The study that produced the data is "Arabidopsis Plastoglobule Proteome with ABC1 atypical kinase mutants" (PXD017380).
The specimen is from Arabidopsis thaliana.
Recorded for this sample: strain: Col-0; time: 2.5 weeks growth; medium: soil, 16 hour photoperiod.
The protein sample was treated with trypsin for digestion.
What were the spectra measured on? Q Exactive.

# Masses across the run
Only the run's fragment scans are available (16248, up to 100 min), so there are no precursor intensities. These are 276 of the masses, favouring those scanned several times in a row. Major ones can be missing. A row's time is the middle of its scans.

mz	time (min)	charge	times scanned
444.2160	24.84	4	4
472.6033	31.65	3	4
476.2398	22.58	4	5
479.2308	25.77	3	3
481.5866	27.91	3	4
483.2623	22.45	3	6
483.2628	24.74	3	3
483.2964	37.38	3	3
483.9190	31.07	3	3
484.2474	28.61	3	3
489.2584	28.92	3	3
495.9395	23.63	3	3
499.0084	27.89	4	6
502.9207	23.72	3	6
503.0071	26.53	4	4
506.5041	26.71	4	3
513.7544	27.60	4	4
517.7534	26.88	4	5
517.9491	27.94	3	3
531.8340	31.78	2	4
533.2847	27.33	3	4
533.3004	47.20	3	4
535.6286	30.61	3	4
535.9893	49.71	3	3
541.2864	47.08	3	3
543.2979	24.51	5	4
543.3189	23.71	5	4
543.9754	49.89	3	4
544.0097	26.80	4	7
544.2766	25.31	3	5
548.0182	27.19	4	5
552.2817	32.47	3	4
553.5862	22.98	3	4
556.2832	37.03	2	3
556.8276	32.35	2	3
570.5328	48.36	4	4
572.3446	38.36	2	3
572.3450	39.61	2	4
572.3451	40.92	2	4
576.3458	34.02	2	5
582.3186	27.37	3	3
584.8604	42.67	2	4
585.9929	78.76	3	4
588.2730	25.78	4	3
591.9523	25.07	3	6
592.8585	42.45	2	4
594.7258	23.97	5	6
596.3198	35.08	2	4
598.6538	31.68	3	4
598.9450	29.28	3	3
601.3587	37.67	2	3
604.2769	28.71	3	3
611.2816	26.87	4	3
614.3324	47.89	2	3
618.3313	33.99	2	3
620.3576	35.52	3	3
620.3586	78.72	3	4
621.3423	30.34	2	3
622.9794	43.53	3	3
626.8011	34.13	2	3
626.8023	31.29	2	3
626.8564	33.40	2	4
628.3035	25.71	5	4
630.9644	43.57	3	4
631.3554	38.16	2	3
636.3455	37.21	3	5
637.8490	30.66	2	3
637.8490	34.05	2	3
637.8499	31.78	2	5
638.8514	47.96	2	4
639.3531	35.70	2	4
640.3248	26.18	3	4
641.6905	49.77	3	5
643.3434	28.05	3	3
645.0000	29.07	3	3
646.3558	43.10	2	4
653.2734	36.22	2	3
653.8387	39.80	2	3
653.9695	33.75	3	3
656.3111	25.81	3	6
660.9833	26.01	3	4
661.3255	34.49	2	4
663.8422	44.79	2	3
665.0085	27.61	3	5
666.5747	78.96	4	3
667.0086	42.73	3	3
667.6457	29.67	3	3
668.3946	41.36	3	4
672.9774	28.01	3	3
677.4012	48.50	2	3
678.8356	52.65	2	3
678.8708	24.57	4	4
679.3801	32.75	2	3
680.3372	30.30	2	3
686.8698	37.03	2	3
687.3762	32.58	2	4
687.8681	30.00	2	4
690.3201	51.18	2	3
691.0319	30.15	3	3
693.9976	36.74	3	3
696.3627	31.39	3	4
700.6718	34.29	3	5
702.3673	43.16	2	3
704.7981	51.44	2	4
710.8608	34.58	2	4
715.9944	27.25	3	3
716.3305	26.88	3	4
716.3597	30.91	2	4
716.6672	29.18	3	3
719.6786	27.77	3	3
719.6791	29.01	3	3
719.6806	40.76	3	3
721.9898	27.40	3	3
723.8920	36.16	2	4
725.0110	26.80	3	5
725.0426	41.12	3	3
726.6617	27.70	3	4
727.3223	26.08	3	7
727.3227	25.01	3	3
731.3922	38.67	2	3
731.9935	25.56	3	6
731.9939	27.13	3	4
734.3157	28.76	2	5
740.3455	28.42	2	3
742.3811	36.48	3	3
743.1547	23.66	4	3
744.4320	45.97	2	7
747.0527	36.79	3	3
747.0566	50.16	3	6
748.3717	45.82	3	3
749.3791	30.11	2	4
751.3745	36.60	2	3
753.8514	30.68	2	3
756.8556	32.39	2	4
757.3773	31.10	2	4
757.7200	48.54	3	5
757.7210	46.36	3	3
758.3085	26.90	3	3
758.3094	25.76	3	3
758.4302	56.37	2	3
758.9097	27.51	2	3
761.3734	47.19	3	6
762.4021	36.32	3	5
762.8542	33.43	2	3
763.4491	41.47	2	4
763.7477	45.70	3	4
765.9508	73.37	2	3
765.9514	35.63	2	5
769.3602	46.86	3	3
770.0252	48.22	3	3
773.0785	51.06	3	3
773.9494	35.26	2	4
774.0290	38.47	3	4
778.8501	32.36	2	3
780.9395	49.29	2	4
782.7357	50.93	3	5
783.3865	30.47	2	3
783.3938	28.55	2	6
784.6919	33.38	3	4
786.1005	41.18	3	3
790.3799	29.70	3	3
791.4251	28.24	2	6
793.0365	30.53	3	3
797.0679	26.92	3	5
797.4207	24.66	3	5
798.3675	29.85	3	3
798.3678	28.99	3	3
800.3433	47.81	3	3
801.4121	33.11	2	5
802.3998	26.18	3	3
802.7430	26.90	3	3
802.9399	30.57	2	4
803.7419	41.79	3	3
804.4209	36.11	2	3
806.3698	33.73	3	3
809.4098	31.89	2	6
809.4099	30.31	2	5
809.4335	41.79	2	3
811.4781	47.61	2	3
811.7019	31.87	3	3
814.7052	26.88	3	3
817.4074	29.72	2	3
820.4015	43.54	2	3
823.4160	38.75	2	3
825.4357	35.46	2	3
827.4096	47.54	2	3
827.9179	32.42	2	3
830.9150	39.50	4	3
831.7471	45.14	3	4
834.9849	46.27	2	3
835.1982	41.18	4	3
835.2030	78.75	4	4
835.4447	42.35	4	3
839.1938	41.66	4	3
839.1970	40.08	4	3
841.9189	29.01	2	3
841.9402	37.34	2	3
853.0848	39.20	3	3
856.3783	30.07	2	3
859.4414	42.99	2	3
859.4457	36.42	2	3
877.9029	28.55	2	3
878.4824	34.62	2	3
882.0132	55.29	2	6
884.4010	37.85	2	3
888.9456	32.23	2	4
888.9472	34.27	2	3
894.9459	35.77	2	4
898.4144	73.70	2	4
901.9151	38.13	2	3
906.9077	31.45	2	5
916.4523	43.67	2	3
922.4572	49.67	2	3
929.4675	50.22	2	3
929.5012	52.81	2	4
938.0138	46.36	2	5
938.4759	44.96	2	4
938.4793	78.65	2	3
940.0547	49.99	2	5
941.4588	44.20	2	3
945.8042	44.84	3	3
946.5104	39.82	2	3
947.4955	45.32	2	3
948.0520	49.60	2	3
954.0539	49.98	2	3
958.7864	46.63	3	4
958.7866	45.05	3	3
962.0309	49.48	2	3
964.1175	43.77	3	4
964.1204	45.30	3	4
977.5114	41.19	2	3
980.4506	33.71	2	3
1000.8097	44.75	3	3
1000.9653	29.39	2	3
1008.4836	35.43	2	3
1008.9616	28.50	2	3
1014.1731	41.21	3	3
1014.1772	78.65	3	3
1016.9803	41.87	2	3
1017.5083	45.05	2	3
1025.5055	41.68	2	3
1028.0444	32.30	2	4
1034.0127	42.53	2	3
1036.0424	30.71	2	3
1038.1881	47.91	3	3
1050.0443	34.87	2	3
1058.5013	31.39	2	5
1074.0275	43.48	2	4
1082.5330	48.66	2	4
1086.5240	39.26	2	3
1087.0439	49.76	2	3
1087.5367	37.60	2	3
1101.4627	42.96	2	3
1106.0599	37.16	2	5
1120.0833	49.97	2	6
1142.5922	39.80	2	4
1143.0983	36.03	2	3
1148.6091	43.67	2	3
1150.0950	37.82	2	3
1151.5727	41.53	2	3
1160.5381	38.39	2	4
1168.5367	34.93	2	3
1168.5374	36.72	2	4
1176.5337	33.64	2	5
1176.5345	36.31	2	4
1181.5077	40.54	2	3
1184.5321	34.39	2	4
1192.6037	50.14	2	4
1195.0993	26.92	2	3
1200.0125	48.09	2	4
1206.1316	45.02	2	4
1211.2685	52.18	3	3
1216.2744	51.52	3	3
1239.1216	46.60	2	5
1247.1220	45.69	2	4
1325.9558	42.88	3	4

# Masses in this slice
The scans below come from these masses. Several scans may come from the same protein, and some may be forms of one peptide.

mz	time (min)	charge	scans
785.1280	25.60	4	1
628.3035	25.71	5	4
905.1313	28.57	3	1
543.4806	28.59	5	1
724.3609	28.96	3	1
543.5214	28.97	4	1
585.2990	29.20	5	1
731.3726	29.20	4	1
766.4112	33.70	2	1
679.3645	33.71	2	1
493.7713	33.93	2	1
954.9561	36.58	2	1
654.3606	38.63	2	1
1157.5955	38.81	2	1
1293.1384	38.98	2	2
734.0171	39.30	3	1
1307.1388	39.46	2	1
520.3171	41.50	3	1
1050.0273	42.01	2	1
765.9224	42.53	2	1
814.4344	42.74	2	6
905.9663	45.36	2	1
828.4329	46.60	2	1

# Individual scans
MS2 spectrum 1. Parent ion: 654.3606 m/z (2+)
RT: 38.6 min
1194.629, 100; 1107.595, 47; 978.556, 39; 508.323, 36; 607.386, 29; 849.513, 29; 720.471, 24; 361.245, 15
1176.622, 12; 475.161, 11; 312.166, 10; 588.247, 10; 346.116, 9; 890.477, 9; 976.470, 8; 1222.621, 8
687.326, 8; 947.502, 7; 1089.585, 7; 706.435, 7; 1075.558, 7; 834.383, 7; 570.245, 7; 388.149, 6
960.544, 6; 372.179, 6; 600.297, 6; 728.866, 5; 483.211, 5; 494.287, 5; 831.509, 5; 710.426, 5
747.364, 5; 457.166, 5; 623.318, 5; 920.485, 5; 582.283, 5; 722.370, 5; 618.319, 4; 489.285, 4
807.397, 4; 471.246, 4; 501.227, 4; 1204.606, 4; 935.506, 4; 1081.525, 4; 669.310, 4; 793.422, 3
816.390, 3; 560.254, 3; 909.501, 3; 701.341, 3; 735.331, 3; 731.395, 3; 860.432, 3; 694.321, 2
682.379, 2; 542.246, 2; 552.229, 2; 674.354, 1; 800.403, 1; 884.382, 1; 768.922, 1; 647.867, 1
Best match: ISEEEIVFLTK
Confidence: 0.99
Peak identities: 361.245 is y3+, 508.323 is y4+, 607.386 is y5+, 720.471 is y6+, 849.513 is y7+, 978.556 is y8+, 1107.595 is y9+, 1194.629 is y10+, 588.247 is b5+, 701.341 is b6+, 800.403 is b7+, 831.509 is y7-H2O+, 960.544 is y8-H2O+, 1089.585 is y9-H2O+, 1176.622 is y10-H2O+, 570.245 is b5-H2O+, 372.179 is int. EEI, 471.246 is int. EEIV

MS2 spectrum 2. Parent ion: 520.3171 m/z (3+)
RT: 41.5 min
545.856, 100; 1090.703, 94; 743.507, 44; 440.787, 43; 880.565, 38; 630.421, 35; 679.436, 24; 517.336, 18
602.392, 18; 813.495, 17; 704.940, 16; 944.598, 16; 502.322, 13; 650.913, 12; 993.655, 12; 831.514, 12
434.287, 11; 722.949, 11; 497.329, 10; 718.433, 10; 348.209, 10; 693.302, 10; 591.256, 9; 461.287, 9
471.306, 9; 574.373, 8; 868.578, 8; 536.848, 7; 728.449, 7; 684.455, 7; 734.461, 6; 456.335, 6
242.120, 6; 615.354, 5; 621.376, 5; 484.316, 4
Best match: NSGPLPLHLLGSLIK
Confidence: 0.99
Peak identities: 517.336 is y5+, 630.421 is y6+, 743.507 is y7+, 880.565 is y8+, 440.787 is y8++, 993.655 is y9+, 497.329 is y9++, 1090.703 is y10+, 545.856 is y10++, 602.392 is y11++, 434.287 is y12+++, 679.436 is y13++, 722.949 is y14++, 536.848 is y10-H2O++, 461.287 is int. LPLH, 574.373 is int. PLHLL

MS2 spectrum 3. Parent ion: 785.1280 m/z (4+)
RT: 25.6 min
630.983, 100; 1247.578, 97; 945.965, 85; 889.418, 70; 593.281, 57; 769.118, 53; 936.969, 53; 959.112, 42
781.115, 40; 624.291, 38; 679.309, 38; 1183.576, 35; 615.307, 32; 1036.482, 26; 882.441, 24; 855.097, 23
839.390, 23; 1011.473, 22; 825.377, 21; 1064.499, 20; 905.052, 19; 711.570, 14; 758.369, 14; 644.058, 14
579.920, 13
Best match: LRPEGEEAEKEDEHKIPNGNSVM[Oxidation]VEER
Confidence: 0.90
Peak identities: 679.309 is y5+, 1036.482 is y9+, 1247.578 is y11+, 624.291 is y11++, 882.441 is b8+, 1011.473 is b9+, 825.377 is b14++, 889.418 is b15++, 593.281 is b15+++, 945.965 is b16++, 630.983 is b16+++, 758.369 is b20+++, 1183.576 is y11-CH4SO+, 936.969 is b16-H2O++

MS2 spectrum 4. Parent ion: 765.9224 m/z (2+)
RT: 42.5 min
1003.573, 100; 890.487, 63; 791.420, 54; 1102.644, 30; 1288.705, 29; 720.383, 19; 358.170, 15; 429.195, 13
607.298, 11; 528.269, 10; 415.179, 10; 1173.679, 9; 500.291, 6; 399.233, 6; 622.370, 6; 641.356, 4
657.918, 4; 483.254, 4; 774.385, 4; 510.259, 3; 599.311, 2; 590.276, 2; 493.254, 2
Best match: IEDAVLVALNNGFR
Confidence: 0.99
Peak identities: 493.254 is y4+, 607.298 is y5+, 720.383 is y6+, 791.420 is y7+, 890.487 is y8+, 1003.573 is y9+, 1102.644 is y10+, 1173.679 is y11+, 1288.705 is y12+, 528.269 is b5+, 641.356 is b6+, 590.276 is y5-NH3+, 510.259 is b5-H2O+

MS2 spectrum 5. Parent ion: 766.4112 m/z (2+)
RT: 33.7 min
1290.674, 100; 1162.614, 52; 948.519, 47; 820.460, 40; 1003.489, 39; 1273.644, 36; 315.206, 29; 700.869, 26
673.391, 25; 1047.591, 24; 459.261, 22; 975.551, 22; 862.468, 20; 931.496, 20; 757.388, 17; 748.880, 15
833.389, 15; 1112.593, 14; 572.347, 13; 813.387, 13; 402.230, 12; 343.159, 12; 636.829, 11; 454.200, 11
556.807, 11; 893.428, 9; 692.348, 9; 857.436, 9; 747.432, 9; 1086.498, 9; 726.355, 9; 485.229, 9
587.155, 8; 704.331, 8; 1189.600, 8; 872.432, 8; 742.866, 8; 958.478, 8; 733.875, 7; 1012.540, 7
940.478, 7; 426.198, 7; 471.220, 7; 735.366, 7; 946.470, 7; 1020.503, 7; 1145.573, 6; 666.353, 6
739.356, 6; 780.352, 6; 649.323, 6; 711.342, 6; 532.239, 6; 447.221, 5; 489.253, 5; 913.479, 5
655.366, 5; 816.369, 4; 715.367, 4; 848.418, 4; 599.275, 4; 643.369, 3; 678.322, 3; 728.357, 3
Best match: LQQDVQFTLGSPAK
Confidence: 0.99
Peak identities: 315.206 is y3+, 402.230 is y4+, 459.261 is y5+, 572.347 is y6+, 673.391 is y7+, 820.460 is y8+, 948.519 is y9+, 1047.591 is y10+, 1162.614 is y11+, 1290.674 is y12+, 485.229 is b4+, 931.496 is y9-NH3+, 1145.573 is y11-NH3+, 1273.644 is y12-NH3+, 636.829 is y12-H2O++, 700.869 is y13-H2O++, 1112.593 is b10-H2O+, 471.220 is int. QQDV

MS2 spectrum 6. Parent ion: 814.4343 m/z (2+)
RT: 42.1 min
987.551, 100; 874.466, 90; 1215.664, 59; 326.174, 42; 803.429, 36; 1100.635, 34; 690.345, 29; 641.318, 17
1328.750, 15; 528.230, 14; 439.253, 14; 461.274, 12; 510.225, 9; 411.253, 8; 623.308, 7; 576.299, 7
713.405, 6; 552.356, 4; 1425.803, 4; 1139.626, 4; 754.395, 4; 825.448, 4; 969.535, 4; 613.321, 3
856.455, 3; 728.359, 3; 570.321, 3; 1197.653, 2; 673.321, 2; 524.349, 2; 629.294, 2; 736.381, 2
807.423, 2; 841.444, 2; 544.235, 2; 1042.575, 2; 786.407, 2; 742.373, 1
Best match: DSPLDIIAINDTGGVK
Confidence: 0.99
Peak identities: 461.274 is y5+, 576.299 is y6+, 690.345 is y7+, 803.429 is y8+, 874.466 is y9+, 987.551 is y10+, 1100.635 is y11+, 1215.664 is y12+, 1328.750 is y13+, 1425.803 is y14+, 713.405 is y14++, 528.230 is b5+, 641.318 is b6+, 754.395 is b7+, 673.321 is y7-NH3+, 786.407 is y8-NH3+, 856.455 is y9-H2O+, 969.535 is y10-H2O+, 1197.653 is y12-H2O+, 510.225 is b5-H2O+, 623.308 is b6-H2O+, 807.423 is b8-H2O+, 613.321 is a6+, 326.174 is int. PLD

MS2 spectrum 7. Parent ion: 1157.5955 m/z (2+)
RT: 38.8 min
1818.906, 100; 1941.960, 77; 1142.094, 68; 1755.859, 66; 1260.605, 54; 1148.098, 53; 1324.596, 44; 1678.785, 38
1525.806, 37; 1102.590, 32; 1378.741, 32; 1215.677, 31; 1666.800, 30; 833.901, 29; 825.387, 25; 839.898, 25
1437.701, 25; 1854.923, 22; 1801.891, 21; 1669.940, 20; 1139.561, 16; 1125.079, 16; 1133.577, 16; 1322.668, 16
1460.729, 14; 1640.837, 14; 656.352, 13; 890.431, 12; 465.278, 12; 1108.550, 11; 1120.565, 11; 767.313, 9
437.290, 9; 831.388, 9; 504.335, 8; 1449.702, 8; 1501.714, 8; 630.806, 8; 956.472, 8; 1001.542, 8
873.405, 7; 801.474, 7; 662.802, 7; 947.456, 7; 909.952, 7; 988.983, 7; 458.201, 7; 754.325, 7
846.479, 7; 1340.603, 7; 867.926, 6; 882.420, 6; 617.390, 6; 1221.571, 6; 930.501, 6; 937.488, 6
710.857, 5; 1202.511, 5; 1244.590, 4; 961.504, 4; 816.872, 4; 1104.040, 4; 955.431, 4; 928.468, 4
Best match: SATISVDDFYLTAEGQAELRK
Confidence: 0.90
Peak identities: 930.501 is y8+, 1001.542 is y9+, 1102.590 is y10+, 1215.677 is y11+, 1378.741 is y12+, 1525.806 is y13+, 1640.837 is y14+, 1755.859 is y15+, 1854.923 is y16+, 1941.960 is y17+

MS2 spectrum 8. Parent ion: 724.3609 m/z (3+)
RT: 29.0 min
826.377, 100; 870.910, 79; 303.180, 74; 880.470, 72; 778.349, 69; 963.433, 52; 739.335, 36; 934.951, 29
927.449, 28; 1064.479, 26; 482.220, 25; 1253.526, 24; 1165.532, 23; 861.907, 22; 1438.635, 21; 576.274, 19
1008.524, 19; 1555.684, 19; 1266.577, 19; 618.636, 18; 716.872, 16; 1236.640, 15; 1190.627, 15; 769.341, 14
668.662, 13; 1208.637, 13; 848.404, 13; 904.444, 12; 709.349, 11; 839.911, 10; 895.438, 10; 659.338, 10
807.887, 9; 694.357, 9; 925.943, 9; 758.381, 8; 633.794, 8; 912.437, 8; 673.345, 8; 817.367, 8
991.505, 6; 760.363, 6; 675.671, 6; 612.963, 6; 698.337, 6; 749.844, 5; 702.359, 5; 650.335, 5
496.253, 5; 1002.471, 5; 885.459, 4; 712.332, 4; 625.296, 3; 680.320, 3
Best match: FGIIK[Carbamidomethyl]GTMTTTHSYTGDQR
Confidence: 0.90
Peak identities: 303.180 is y2+, 576.274 is y5+, 739.335 is y6+, 826.377 is y7+, 963.433 is y8+, 482.220 is y8++, 1064.479 is y9+, 1165.532 is y10+, 1266.577 is y11+, 633.794 is y11++, 749.844 is y13++, 1555.684 is y14+, 778.349 is y14++, 870.910 is y15++, 927.449 is y16++, 618.636 is y16+++, 1208.637 is b11+, 673.345 is b12++, 716.872 is b13++, 934.951 is b17++, 769.341 is y14-H2O++, 861.907 is y15-H2O++, 1190.627 is b11-H2O+, 839.911 is b15-H2O++, 925.943 is b17-H2O++

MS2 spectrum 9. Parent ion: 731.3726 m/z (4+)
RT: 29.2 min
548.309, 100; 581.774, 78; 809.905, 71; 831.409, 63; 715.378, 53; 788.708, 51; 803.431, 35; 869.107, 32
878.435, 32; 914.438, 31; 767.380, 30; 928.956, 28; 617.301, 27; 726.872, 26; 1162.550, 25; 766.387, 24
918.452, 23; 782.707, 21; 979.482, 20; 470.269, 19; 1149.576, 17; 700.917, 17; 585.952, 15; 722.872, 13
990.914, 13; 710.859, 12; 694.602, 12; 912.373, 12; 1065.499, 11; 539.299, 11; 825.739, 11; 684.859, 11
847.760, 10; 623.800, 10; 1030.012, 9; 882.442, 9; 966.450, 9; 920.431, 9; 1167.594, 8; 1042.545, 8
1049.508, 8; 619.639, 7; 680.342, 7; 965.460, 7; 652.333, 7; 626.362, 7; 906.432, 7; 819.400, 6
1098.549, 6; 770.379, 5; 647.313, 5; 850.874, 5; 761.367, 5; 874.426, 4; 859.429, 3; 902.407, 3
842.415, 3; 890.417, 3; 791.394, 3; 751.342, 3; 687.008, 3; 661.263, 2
Best match: FGIIKGTM[Oxidation]TTTHSYTGDQRLLDASHR
Confidence: 0.90
Peak identities: 548.309 is y9++, 684.859 is y12++, 766.387 is y13++, 809.905 is y14++, 878.435 is y15++, 585.952 is y15+++, 928.956 is y16++, 619.639 is y16+++, 979.482 is y17++, 1030.012 is y18++, 687.008 is y18+++, 788.708 is y21+++, 831.409 is y22+++, 869.107 is y23+++, 694.602 is y25++++, 914.438 is b17++, 680.342 is y6-H2O+, 539.299 is y9-H2O++, 920.431 is y16-NH3++, 819.400 is b15-H2O++, 715.378 is precursor-CH4SO++++, 726.872 is precursor-H2O++++

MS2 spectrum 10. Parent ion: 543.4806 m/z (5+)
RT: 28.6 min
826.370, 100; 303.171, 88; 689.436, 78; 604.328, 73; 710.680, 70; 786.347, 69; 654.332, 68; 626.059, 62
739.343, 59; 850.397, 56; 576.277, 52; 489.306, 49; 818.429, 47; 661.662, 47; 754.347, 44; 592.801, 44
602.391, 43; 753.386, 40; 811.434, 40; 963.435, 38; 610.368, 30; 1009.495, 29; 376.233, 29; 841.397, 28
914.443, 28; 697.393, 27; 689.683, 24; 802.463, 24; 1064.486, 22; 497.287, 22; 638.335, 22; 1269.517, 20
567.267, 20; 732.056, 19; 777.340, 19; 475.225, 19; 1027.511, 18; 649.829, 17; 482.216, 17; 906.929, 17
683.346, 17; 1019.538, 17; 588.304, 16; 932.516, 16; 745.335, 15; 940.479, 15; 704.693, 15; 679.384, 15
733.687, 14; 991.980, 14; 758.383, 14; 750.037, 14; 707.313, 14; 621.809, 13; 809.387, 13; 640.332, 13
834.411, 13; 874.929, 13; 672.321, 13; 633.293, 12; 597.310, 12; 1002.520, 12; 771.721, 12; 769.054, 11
Against scan 8, the neutral mass is about 542.31 Da heavier. Recurring here: scan 8's y5+, y6+, y7+, y8+, y8++ and y9+.
Best match: VLDQKFGIIKGTM[Oxidation]TTTHSYTGDQR
Confidence: 0.99
Peak identities: 475.225 is y4+, 576.277 is y5+, 739.343 is y6+, 826.370 is y7+, 963.435 is y8+, 482.216 is y8++, 1064.486 is y9+, 707.313 is y12++, 786.347 is y14++, 850.397 is y15++, 567.267 is y15+++, 906.929 is y16++, 991.980 is y18++, 661.662 is y18+++, 710.680 is y19+++, 753.386 is y20+++, 834.411 is y22+++, 754.347 is y14-CH4SO++, 777.340 is y14-H2O++, 841.397 is y15-H2O++
Apparently also in the isolation window: KPPSSISNESLLASAK (3+), giving 489.306 is y5+, 602.391 is y6+, 697.393 is b7+, 811.434 is b8+, 932.516 is y9+, 940.479 is b9+, 1019.538 is y10+, 1027.511 is b10+

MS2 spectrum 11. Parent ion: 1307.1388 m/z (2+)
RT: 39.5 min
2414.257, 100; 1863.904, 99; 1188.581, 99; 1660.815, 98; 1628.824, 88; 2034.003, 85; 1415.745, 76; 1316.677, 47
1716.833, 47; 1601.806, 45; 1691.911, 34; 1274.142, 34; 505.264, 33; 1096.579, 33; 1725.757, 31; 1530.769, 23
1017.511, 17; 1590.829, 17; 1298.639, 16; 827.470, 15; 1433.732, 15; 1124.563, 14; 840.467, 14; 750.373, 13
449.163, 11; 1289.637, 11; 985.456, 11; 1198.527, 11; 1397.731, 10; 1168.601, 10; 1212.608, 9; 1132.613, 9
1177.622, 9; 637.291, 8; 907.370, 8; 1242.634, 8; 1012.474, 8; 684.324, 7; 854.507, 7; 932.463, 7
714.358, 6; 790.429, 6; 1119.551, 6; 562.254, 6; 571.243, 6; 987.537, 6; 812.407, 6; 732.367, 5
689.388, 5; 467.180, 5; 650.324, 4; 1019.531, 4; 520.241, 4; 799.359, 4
Best match: YDSTLGIFDADVKPS[Formyl]GETAISVDGK
Confidence: 0.80
Other possibilities: YDSTLGIFDADVKPSGET[Formyl]AISVDGK (prob. 0.05)
Same sequence; the site is what is uncertain.
Peak identities under the best match: 505.264 is y5+, 689.388 is y7+, 790.429 is y8+, 1188.581 is y12+, 1316.677 is y13+, 1415.745 is y14+, 1530.769 is y15+, 1601.806 is y16+, 1716.833 is y17+, 1863.904 is y18+, 932.463 is y18++, 2034.003 is y20+, 1017.511 is y20++, 1124.563 is y22++, 467.180 is b4+, 637.291 is b6+, 750.373 is b7+, 1012.474 is b9+, 1198.527 is b11+, 650.324 is y13-NH3++, 1397.731 is y14-H2O+, 449.163 is b4-H2O+, 562.254 is b5-H2O+, 732.367 is b7-H2O+, 1298.639 is precursor-NH3++, 571.243 is int. PS[Formyl]GETA

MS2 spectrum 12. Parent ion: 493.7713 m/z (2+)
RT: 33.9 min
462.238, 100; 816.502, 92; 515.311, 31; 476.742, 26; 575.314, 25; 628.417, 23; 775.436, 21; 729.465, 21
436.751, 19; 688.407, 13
Best match: NPSLLPW[Dioxidation]K
Confidence: 0.90
Peak identities: 462.238 is y3+, 688.407 is y5+, 775.436 is y6+, 436.751 is y7++

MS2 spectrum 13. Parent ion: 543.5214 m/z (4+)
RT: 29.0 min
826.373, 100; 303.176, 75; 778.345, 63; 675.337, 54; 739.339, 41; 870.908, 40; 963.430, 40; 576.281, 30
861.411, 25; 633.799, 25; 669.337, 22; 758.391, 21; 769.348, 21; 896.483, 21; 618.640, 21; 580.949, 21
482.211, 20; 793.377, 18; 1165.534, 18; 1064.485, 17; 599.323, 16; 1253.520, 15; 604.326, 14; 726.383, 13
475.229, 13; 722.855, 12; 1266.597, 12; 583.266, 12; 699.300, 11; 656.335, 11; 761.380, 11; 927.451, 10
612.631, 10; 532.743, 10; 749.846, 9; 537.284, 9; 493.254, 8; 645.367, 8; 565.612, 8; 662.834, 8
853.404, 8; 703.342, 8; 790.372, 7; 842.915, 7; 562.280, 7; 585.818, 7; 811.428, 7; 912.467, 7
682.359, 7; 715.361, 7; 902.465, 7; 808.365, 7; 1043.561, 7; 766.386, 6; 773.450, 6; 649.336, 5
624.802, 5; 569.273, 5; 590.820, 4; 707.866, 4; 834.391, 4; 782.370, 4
Same neutral mass as scan 8, in a different charge state and at about the same time. Shared peaks include that scan's y10+, y11+, y11++, y13++, y14++, y15++, y16++ and y16+++.
Best match: FGIIK[Carbamidomethyl]GTMTTTHSYTGDQR
Confidence: 0.90
Peak identities: 303.176 is y2+, 475.229 is y4+, 576.281 is y5+, 739.339 is y6+, 826.373 is y7+, 963.430 is y8+, 482.211 is y8++, 1064.485 is y9+, 532.743 is y9++, 1165.534 is y10+, 583.266 is y10++, 1266.597 is y11+, 633.799 is y11++, 699.300 is y12++, 749.846 is y13++, 778.345 is y14++, 870.908 is y15++, 580.949 is y15+++, 927.451 is y16++, 618.640 is y16+++, 656.335 is y17+++, 675.337 is y18+++, 808.365 is y7-H2O+, 769.348 is y14-H2O++, 707.866 is b13-H2O++

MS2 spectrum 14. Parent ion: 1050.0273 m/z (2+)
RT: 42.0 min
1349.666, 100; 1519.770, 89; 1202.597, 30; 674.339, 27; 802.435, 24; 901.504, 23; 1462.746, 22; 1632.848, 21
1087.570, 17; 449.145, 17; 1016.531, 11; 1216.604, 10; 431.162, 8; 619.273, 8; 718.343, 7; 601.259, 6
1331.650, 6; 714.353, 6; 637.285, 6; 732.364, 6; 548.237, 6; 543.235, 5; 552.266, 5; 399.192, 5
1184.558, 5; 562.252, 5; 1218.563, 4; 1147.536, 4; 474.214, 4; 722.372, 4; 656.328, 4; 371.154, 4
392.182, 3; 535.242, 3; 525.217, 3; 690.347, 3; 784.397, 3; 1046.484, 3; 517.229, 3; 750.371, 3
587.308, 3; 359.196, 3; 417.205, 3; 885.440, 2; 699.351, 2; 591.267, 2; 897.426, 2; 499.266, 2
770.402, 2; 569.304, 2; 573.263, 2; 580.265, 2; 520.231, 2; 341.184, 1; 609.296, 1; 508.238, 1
Best match: YDSTLGIFDADVKPSGETAI
Confidence: 0.90
Peak identities: 674.339 is y7+, 802.435 is y8+, 901.504 is y9+, 1016.531 is y10+, 1087.570 is y11+, 1202.597 is y12+, 1349.666 is y13+, 1462.746 is y14+, 1519.770 is y15+, 1632.848 is y16+, 580.265 is b5+, 637.285 is b6+, 750.371 is b7+, 656.328 is y7-H2O+, 1331.650 is y13-H2O+, 562.252 is b5-H2O+, 619.273 is b6-H2O+, 732.364 is b7-H2O+, 552.266 is a5+, 609.296 is a6+, 722.372 is a7+, 359.196 is int. STLG

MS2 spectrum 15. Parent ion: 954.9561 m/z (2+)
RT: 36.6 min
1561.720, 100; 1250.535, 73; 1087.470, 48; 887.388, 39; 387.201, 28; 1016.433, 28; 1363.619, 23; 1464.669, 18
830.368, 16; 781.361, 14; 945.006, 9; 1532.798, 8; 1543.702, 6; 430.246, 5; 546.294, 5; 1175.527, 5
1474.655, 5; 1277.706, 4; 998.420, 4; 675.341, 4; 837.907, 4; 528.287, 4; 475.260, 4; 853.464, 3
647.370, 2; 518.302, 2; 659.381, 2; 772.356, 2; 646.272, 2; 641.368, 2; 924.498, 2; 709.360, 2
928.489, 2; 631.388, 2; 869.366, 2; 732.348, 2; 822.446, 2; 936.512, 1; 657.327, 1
Best match: AYLPTLYAEGPSGSDPDR
Confidence: 0.99
Peak identities: 387.201 is y3+, 830.368 is y8+, 887.388 is y9+, 1016.433 is y10+, 1087.470 is y11+, 1250.535 is y12+, 1363.619 is y13+, 1464.669 is y14+, 1561.720 is y15+, 781.361 is y15++, 837.907 is y16++, 546.294 is b5+, 659.381 is b6+, 822.446 is b7+, 998.420 is y10-H2O+, 1543.702 is y15-H2O+, 772.356 is y15-H2O++, 528.287 is b5-H2O+, 641.368 is b6-H2O+, 518.302 is a5+, 631.388 is a6+, 475.260 is int. YLPT, 675.341 is int. PTLYAE

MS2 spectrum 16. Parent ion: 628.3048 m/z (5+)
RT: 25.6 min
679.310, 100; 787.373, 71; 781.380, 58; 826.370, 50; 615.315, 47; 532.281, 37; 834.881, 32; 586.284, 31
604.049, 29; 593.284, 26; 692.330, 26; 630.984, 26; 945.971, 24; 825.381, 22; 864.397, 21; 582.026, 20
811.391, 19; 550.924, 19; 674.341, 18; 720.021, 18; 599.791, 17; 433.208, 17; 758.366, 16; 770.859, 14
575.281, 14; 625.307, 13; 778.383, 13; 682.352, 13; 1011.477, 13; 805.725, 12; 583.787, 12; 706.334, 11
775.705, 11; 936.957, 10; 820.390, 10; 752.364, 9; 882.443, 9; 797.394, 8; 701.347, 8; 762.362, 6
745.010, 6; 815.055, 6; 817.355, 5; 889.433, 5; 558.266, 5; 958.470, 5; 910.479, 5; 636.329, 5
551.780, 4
The same neutral mass as scan 3, at another charge and at about the same time. The peaks in common include scan 3's b9+, b14++, b15++, b15+++, b16++, b16+++, b20+++ and y5+.
Best match: LRPEGEEAEKEDEHKIPNGNSVM[Oxidation]VEER
Confidence: 0.99
Peak identities: 433.208 is y3+, 532.281 is y4+, 679.310 is y5+, 778.383 is y6+, 682.352 is b6+, 811.391 is b7+, 882.443 is b8+, 1011.477 is b9+, 692.330 is b12++, 825.381 is b14++, 889.433 is b15++, 593.284 is b15+++, 945.971 is b16++, 630.984 is b16+++, 701.347 is b18+++, 758.366 is b20+++, 787.373 is b21+++, 820.390 is b22+++, 615.315 is y5-CH4SO+, 936.957 is b16-H2O++

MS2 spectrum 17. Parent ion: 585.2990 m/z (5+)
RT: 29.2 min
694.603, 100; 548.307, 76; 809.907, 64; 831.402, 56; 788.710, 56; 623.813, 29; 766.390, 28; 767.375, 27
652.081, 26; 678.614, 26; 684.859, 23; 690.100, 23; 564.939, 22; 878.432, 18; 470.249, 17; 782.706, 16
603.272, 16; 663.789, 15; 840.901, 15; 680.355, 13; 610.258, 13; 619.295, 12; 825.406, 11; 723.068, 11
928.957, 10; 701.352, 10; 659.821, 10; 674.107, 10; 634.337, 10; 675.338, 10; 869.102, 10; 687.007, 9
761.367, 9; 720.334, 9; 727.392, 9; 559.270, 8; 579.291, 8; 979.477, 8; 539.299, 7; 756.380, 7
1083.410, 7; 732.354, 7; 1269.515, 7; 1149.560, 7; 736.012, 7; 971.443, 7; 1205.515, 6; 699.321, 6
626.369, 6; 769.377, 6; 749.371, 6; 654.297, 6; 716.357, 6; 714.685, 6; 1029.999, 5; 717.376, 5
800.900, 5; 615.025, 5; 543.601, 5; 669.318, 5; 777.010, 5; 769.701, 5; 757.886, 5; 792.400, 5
The same neutral mass as scan 9, at another charge and at about the same time. The peaks in common include scan 9's y15++, y16++, y17++, y18++, y18+++, y21+++, y22+++ and y23+++.
Best match: FGIIKGTM[Oxidation]TTTHSYTGDQRLLDASHR
Confidence: 0.99
Peak identities: 470.249 is y4+, 548.307 is y9++, 634.337 is y11++, 684.859 is y12++, 766.390 is y13++, 809.907 is y14++, 878.432 is y15++, 928.957 is y16++, 979.477 is y17++, 1029.999 is y18++, 687.007 is y18+++, 736.012 is y19+++, 769.701 is y20+++, 788.710 is y21+++, 831.402 is y22+++, 869.102 is y23+++, 680.355 is y6-H2O+, 539.299 is y9-H2O++, 757.886 is y13-NH3++, 800.900 is y14-H2O++, 769.377 is b14-NH3++

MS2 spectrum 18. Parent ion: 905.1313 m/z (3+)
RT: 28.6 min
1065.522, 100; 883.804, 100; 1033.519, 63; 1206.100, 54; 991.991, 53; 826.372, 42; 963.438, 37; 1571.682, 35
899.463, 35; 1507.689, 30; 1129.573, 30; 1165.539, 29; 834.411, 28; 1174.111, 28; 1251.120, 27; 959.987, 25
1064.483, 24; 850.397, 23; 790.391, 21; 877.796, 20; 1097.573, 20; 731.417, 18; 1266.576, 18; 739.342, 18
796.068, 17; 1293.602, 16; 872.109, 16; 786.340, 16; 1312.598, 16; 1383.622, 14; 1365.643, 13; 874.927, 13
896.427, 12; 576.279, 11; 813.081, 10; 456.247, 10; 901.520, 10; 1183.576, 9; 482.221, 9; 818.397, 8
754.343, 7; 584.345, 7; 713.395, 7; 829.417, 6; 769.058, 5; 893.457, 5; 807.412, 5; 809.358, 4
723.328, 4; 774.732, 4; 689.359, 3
The same neutral mass as scan 10, at another charge and at about the same time. Recurring here: that scan's y7+, y8+, y8++, y9+, y14++, y15++, y18++ and y22+++.
Best match: VLDQKFGIIKGTM[Oxidation]TTTHSYTGDQR
Confidence: 0.99
Peak identities: 576.279 is y5+, 739.342 is y6+, 826.372 is y7+, 963.438 is y8+, 482.221 is y8++, 1064.483 is y9+, 1165.539 is y10+, 1266.576 is y11+, 1571.682 is y14+, 786.340 is y14++, 850.397 is y15++, 991.991 is y18++, 1065.522 is y19++, 1129.573 is y20++, 796.068 is y21+++, 1251.120 is y22++, 834.411 is y22+++, 872.109 is y23+++, 456.247 is b4+, 584.345 is b5+, 731.417 is b6+, 901.520 is b8+, 1206.100 is b22++, 809.358 is y7-NH3+, 1507.689 is y14-CH4SO+, 754.343 is y14-CH4SO++, 818.397 is y15-CH4SO++, 959.987 is y18-CH4SO++, 1033.519 is y19-CH4SO++, 1097.573 is y20-CH4SO++, 713.395 is b6-H2O+, 883.804 is precursor-CH4SO+++, 899.463 is precursor-NH3+++

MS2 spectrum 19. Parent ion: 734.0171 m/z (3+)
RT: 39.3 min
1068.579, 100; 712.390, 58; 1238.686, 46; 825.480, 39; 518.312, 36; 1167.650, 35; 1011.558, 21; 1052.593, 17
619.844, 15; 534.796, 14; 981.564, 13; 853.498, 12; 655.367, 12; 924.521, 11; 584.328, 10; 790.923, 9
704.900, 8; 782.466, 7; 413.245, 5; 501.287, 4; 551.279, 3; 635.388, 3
Best match: YM[Oxidation]NM[Oxidation]FDAQVLHFLTYFK
Confidence: 0.60
Peak identities: 1068.579 is y8+, 534.796 is y8++, 1167.650 is y9+, 584.328 is y9++

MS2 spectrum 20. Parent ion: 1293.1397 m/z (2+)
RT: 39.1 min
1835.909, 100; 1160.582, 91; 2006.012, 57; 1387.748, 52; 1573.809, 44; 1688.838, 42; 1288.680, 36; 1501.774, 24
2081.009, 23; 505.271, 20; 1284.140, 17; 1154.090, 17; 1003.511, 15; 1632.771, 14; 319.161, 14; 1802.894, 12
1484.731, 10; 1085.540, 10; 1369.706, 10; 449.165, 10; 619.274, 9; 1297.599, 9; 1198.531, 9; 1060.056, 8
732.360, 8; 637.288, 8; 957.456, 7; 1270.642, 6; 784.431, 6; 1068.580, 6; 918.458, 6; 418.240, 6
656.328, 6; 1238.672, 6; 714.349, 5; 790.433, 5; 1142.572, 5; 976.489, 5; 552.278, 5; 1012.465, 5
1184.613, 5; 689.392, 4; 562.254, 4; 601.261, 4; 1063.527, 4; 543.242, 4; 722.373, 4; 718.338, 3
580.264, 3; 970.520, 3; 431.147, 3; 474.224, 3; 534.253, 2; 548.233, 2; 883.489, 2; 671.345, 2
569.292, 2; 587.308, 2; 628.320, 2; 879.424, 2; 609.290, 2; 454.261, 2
Against scan 14, this peptide measures about 486.22 Da heavier. Recurring here: scan 14's b5+ and b6+. Moved by the same mass: that scan's y7+ to 1160.582 (y12+ here), y8+ to 1288.680 (y13+ here), y9+ to 1387.748 (y14+ here), y11+ to 1573.809 (y16+ here), y12+ to 1688.838 (y17+ here).
Best match: YDSTLGIFDADVKPSGETAISVDGK
Confidence: 0.99
Peak identities: 319.161 is y3+, 689.392 is y7+, 790.433 is y8+, 976.489 is y10+, 1063.527 is y11+, 1160.582 is y12+, 1288.680 is y13+, 1387.748 is y14+, 1573.809 is y16+, 1688.838 is y17+, 1835.909 is y18+, 918.458 is y18++, 2006.012 is y20+, 1003.511 is y20++, 1060.056 is y21++, 1154.090 is y23++, 580.264 is b5+, 637.288 is b6+, 1012.465 is b9+, 1198.531 is b11+, 1297.599 is b12+, 2081.009 is b20+, 1142.572 is y12-H2O+, 449.165 is b4-H2O+, 562.254 is b5-H2O+, 619.274 is b6-H2O+, 732.360 is b7-H2O+, 879.424 is b8-H2O+, 609.290 is a6+, 1284.140 is precursor-H2O++, 543.242 is int. PSGETA

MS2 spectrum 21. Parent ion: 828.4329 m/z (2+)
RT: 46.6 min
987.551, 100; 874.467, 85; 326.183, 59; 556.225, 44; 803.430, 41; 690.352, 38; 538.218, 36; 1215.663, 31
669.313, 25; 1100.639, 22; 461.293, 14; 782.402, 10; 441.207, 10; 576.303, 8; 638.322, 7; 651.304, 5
Best match: DS[Formyl]PLDIIAINDTGGVK
Confidence: 0.25
Other possibilities: [Formyl]-DSPLDIIAINDTGGVK (prob. 0.10)
Same sequence; the site is what is uncertain.
Peak identities under the best match: 576.303 is y6+, 690.352 is y7+, 803.430 is y8+, 874.467 is y9+, 987.551 is y10+, 1100.639 is y11+, 1215.663 is y12+, 556.225 is b5+, 669.313 is b6+, 782.402 is b7+, 538.218 is b5-H2O+, 651.304 is b6-H2O+

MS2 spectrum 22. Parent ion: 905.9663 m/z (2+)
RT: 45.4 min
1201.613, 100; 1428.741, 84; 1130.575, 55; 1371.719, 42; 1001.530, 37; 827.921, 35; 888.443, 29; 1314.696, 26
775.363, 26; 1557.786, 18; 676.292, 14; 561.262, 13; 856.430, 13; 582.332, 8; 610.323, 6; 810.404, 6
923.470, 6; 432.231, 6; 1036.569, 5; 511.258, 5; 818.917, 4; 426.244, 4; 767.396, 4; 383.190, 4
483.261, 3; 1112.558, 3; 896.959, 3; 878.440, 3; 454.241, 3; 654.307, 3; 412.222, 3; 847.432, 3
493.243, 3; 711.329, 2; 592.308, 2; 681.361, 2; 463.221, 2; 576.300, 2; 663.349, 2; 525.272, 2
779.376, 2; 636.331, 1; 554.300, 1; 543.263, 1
Best match: VGPEGGLAELIVDEAEGR
Confidence: 0.99
Peak identities: 561.262 is y5+, 676.292 is y6+, 775.363 is y7+, 888.443 is y8+, 1001.530 is y9+, 1130.575 is y10+, 1201.613 is y11+, 1314.696 is y12+, 1371.719 is y13+, 1428.741 is y14+, 1557.786 is y15+, 827.921 is y16++, 856.430 is y17++, 383.190 is b4+, 610.323 is b7+, 681.361 is b8+, 810.404 is b9+, 1036.569 is b11+, 1112.558 is y10-H2O+, 818.917 is y16-H2O++, 847.432 is y17-H2O++, 592.308 is b7-H2O+, 663.349 is b8-H2O+, 896.959 is precursor-H2O++, 525.272 is int. PEGGLA

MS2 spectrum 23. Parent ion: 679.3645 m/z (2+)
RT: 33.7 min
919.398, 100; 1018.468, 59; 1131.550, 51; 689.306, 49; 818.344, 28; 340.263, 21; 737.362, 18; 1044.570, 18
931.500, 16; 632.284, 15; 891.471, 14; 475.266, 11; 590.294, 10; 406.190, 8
Best match: LLLVTEGPEGC[Carbamidomethyl]R[Methyl]
Confidence: 0.50
Other possibilities: LLLVTEGPE[Methyl]GC[Carbamidomethyl]R (prob. 0.35)
Same sequence; the site is what is uncertain.
Peak identities under the best match: 406.190 is y3+, 632.284 is y5+, 689.306 is y6+, 818.344 is y7+, 919.398 is y8+, 1018.468 is y9+, 1131.550 is y10+, 340.263 is b3+

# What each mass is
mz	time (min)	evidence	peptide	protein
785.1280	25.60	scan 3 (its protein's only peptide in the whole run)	LRPEGEEAEKEDEHKIPNGNSVM[Oxidation]VEER	Sucrase/ferredoxin-like family protein (F4IWK4) (rests on one peptide)
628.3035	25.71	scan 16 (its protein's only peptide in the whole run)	LRPEGEEAEKEDEHKIPNGNSVM[Oxidation]VEER	Sucrase/ferredoxin-like family protein (F4IWK4) (rests on one peptide)
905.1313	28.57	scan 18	VLDQKFGIIKGTM[Oxidation]TTTHSYTGDQR	GAPA1 (or a close relative)
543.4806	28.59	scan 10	VLDQKFGIIKGTM[Oxidation]TTTHSYTGDQR	GAPA1 (or a close relative)
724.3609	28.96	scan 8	FGIIK[Carbamidomethyl]GTMTTTHSYTGDQR	GAPA1 (or a close relative)
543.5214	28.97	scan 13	FGIIK[Carbamidomethyl]GTMTTTHSYTGDQR	GAPA1 (or a close relative)
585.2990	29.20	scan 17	FGIIKGTM[Oxidation]TTTHSYTGDQRLLDASHR	GAPA1 (or a close relative)
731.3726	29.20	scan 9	FGIIKGTM[Oxidation]TTTHSYTGDQRLLDASHR	GAPA1 (or a close relative)
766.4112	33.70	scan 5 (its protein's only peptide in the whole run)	LQQDVQFTLGSPAK	Cytochrome c-552/DMSO reductase-like haem-binding domain-containing protein (A0A5S9XN06) (rests on one peptide)
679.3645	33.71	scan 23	LLLVTEGPEGC[Carbamidomethyl]R[Methyl] (site uncertain)	At1g66430
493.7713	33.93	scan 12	NPSLLPW[Dioxidation]K	GAPA1
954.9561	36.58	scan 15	AYLPTLYAEGPSGSDPDR	GLYK
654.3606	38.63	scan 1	ISEEEIVFLTK	At1g66430
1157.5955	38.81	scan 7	SATISVDDFYLTAEGQAELRK	GLYK
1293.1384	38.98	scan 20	YDSTLGIFDADVKPSGETAISVDGK	GAPA1
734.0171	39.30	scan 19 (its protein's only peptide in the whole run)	YM[Oxidation]NM[Oxidation]FDAQVLHFLTYFK (uncertain)	glucan endo-1,3-beta-D-glucosidase (Q0WTX3), if the peptide is right (rests on one peptide)
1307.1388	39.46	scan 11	YDSTLGIFDADVKPS[Formyl]GETAISVDGK (site uncertain)	GAPA1
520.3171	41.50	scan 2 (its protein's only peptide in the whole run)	NSGPLPLHLLGSLIK	FAD8 (rests on one peptide)
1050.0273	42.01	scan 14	YDSTLGIFDADVKPSGETAI	GAPA1
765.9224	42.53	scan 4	IEDAVLVALNNGFR	IMDH2
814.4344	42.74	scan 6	DSPLDIIAINDTGGVK	GAPA1
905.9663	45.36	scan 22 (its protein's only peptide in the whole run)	VGPEGGLAELIVDEAEGR	SSL9 (rests on one peptide)
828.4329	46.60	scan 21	DS[Formyl]PLDIIAINDTGGVK (only a guess)	GAPA1, if the peptide is right

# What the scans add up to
- Scans 1 and 23: 2 peptides of Probable fructokinase-6, chloroplastic (At1g66430, Q9C524). These scans cover residues 256-266 and 286-297 of its 384 residues.
- Scans 6, 8, 9, 10, 11, 12, 13, 14, 17, 18 and 20: 7 peptides of Glyceraldehyde-3-phosphate dehydrogenase GAPA1, chloroplastic (GAPA1, P25856). These scans cover residues 85-100, 108-132, 141-148 and 224-254 of its 396 residues. 3 of the peptides could also come from a close relative. Scan 21 may belong here too.
- Scans 7 and 15: 2 peptides of D-glycerate 3-kinase, chloroplastic (GLYK, Q944I4). These scans cover residues 239-259 and 423-440 of its 456 residues.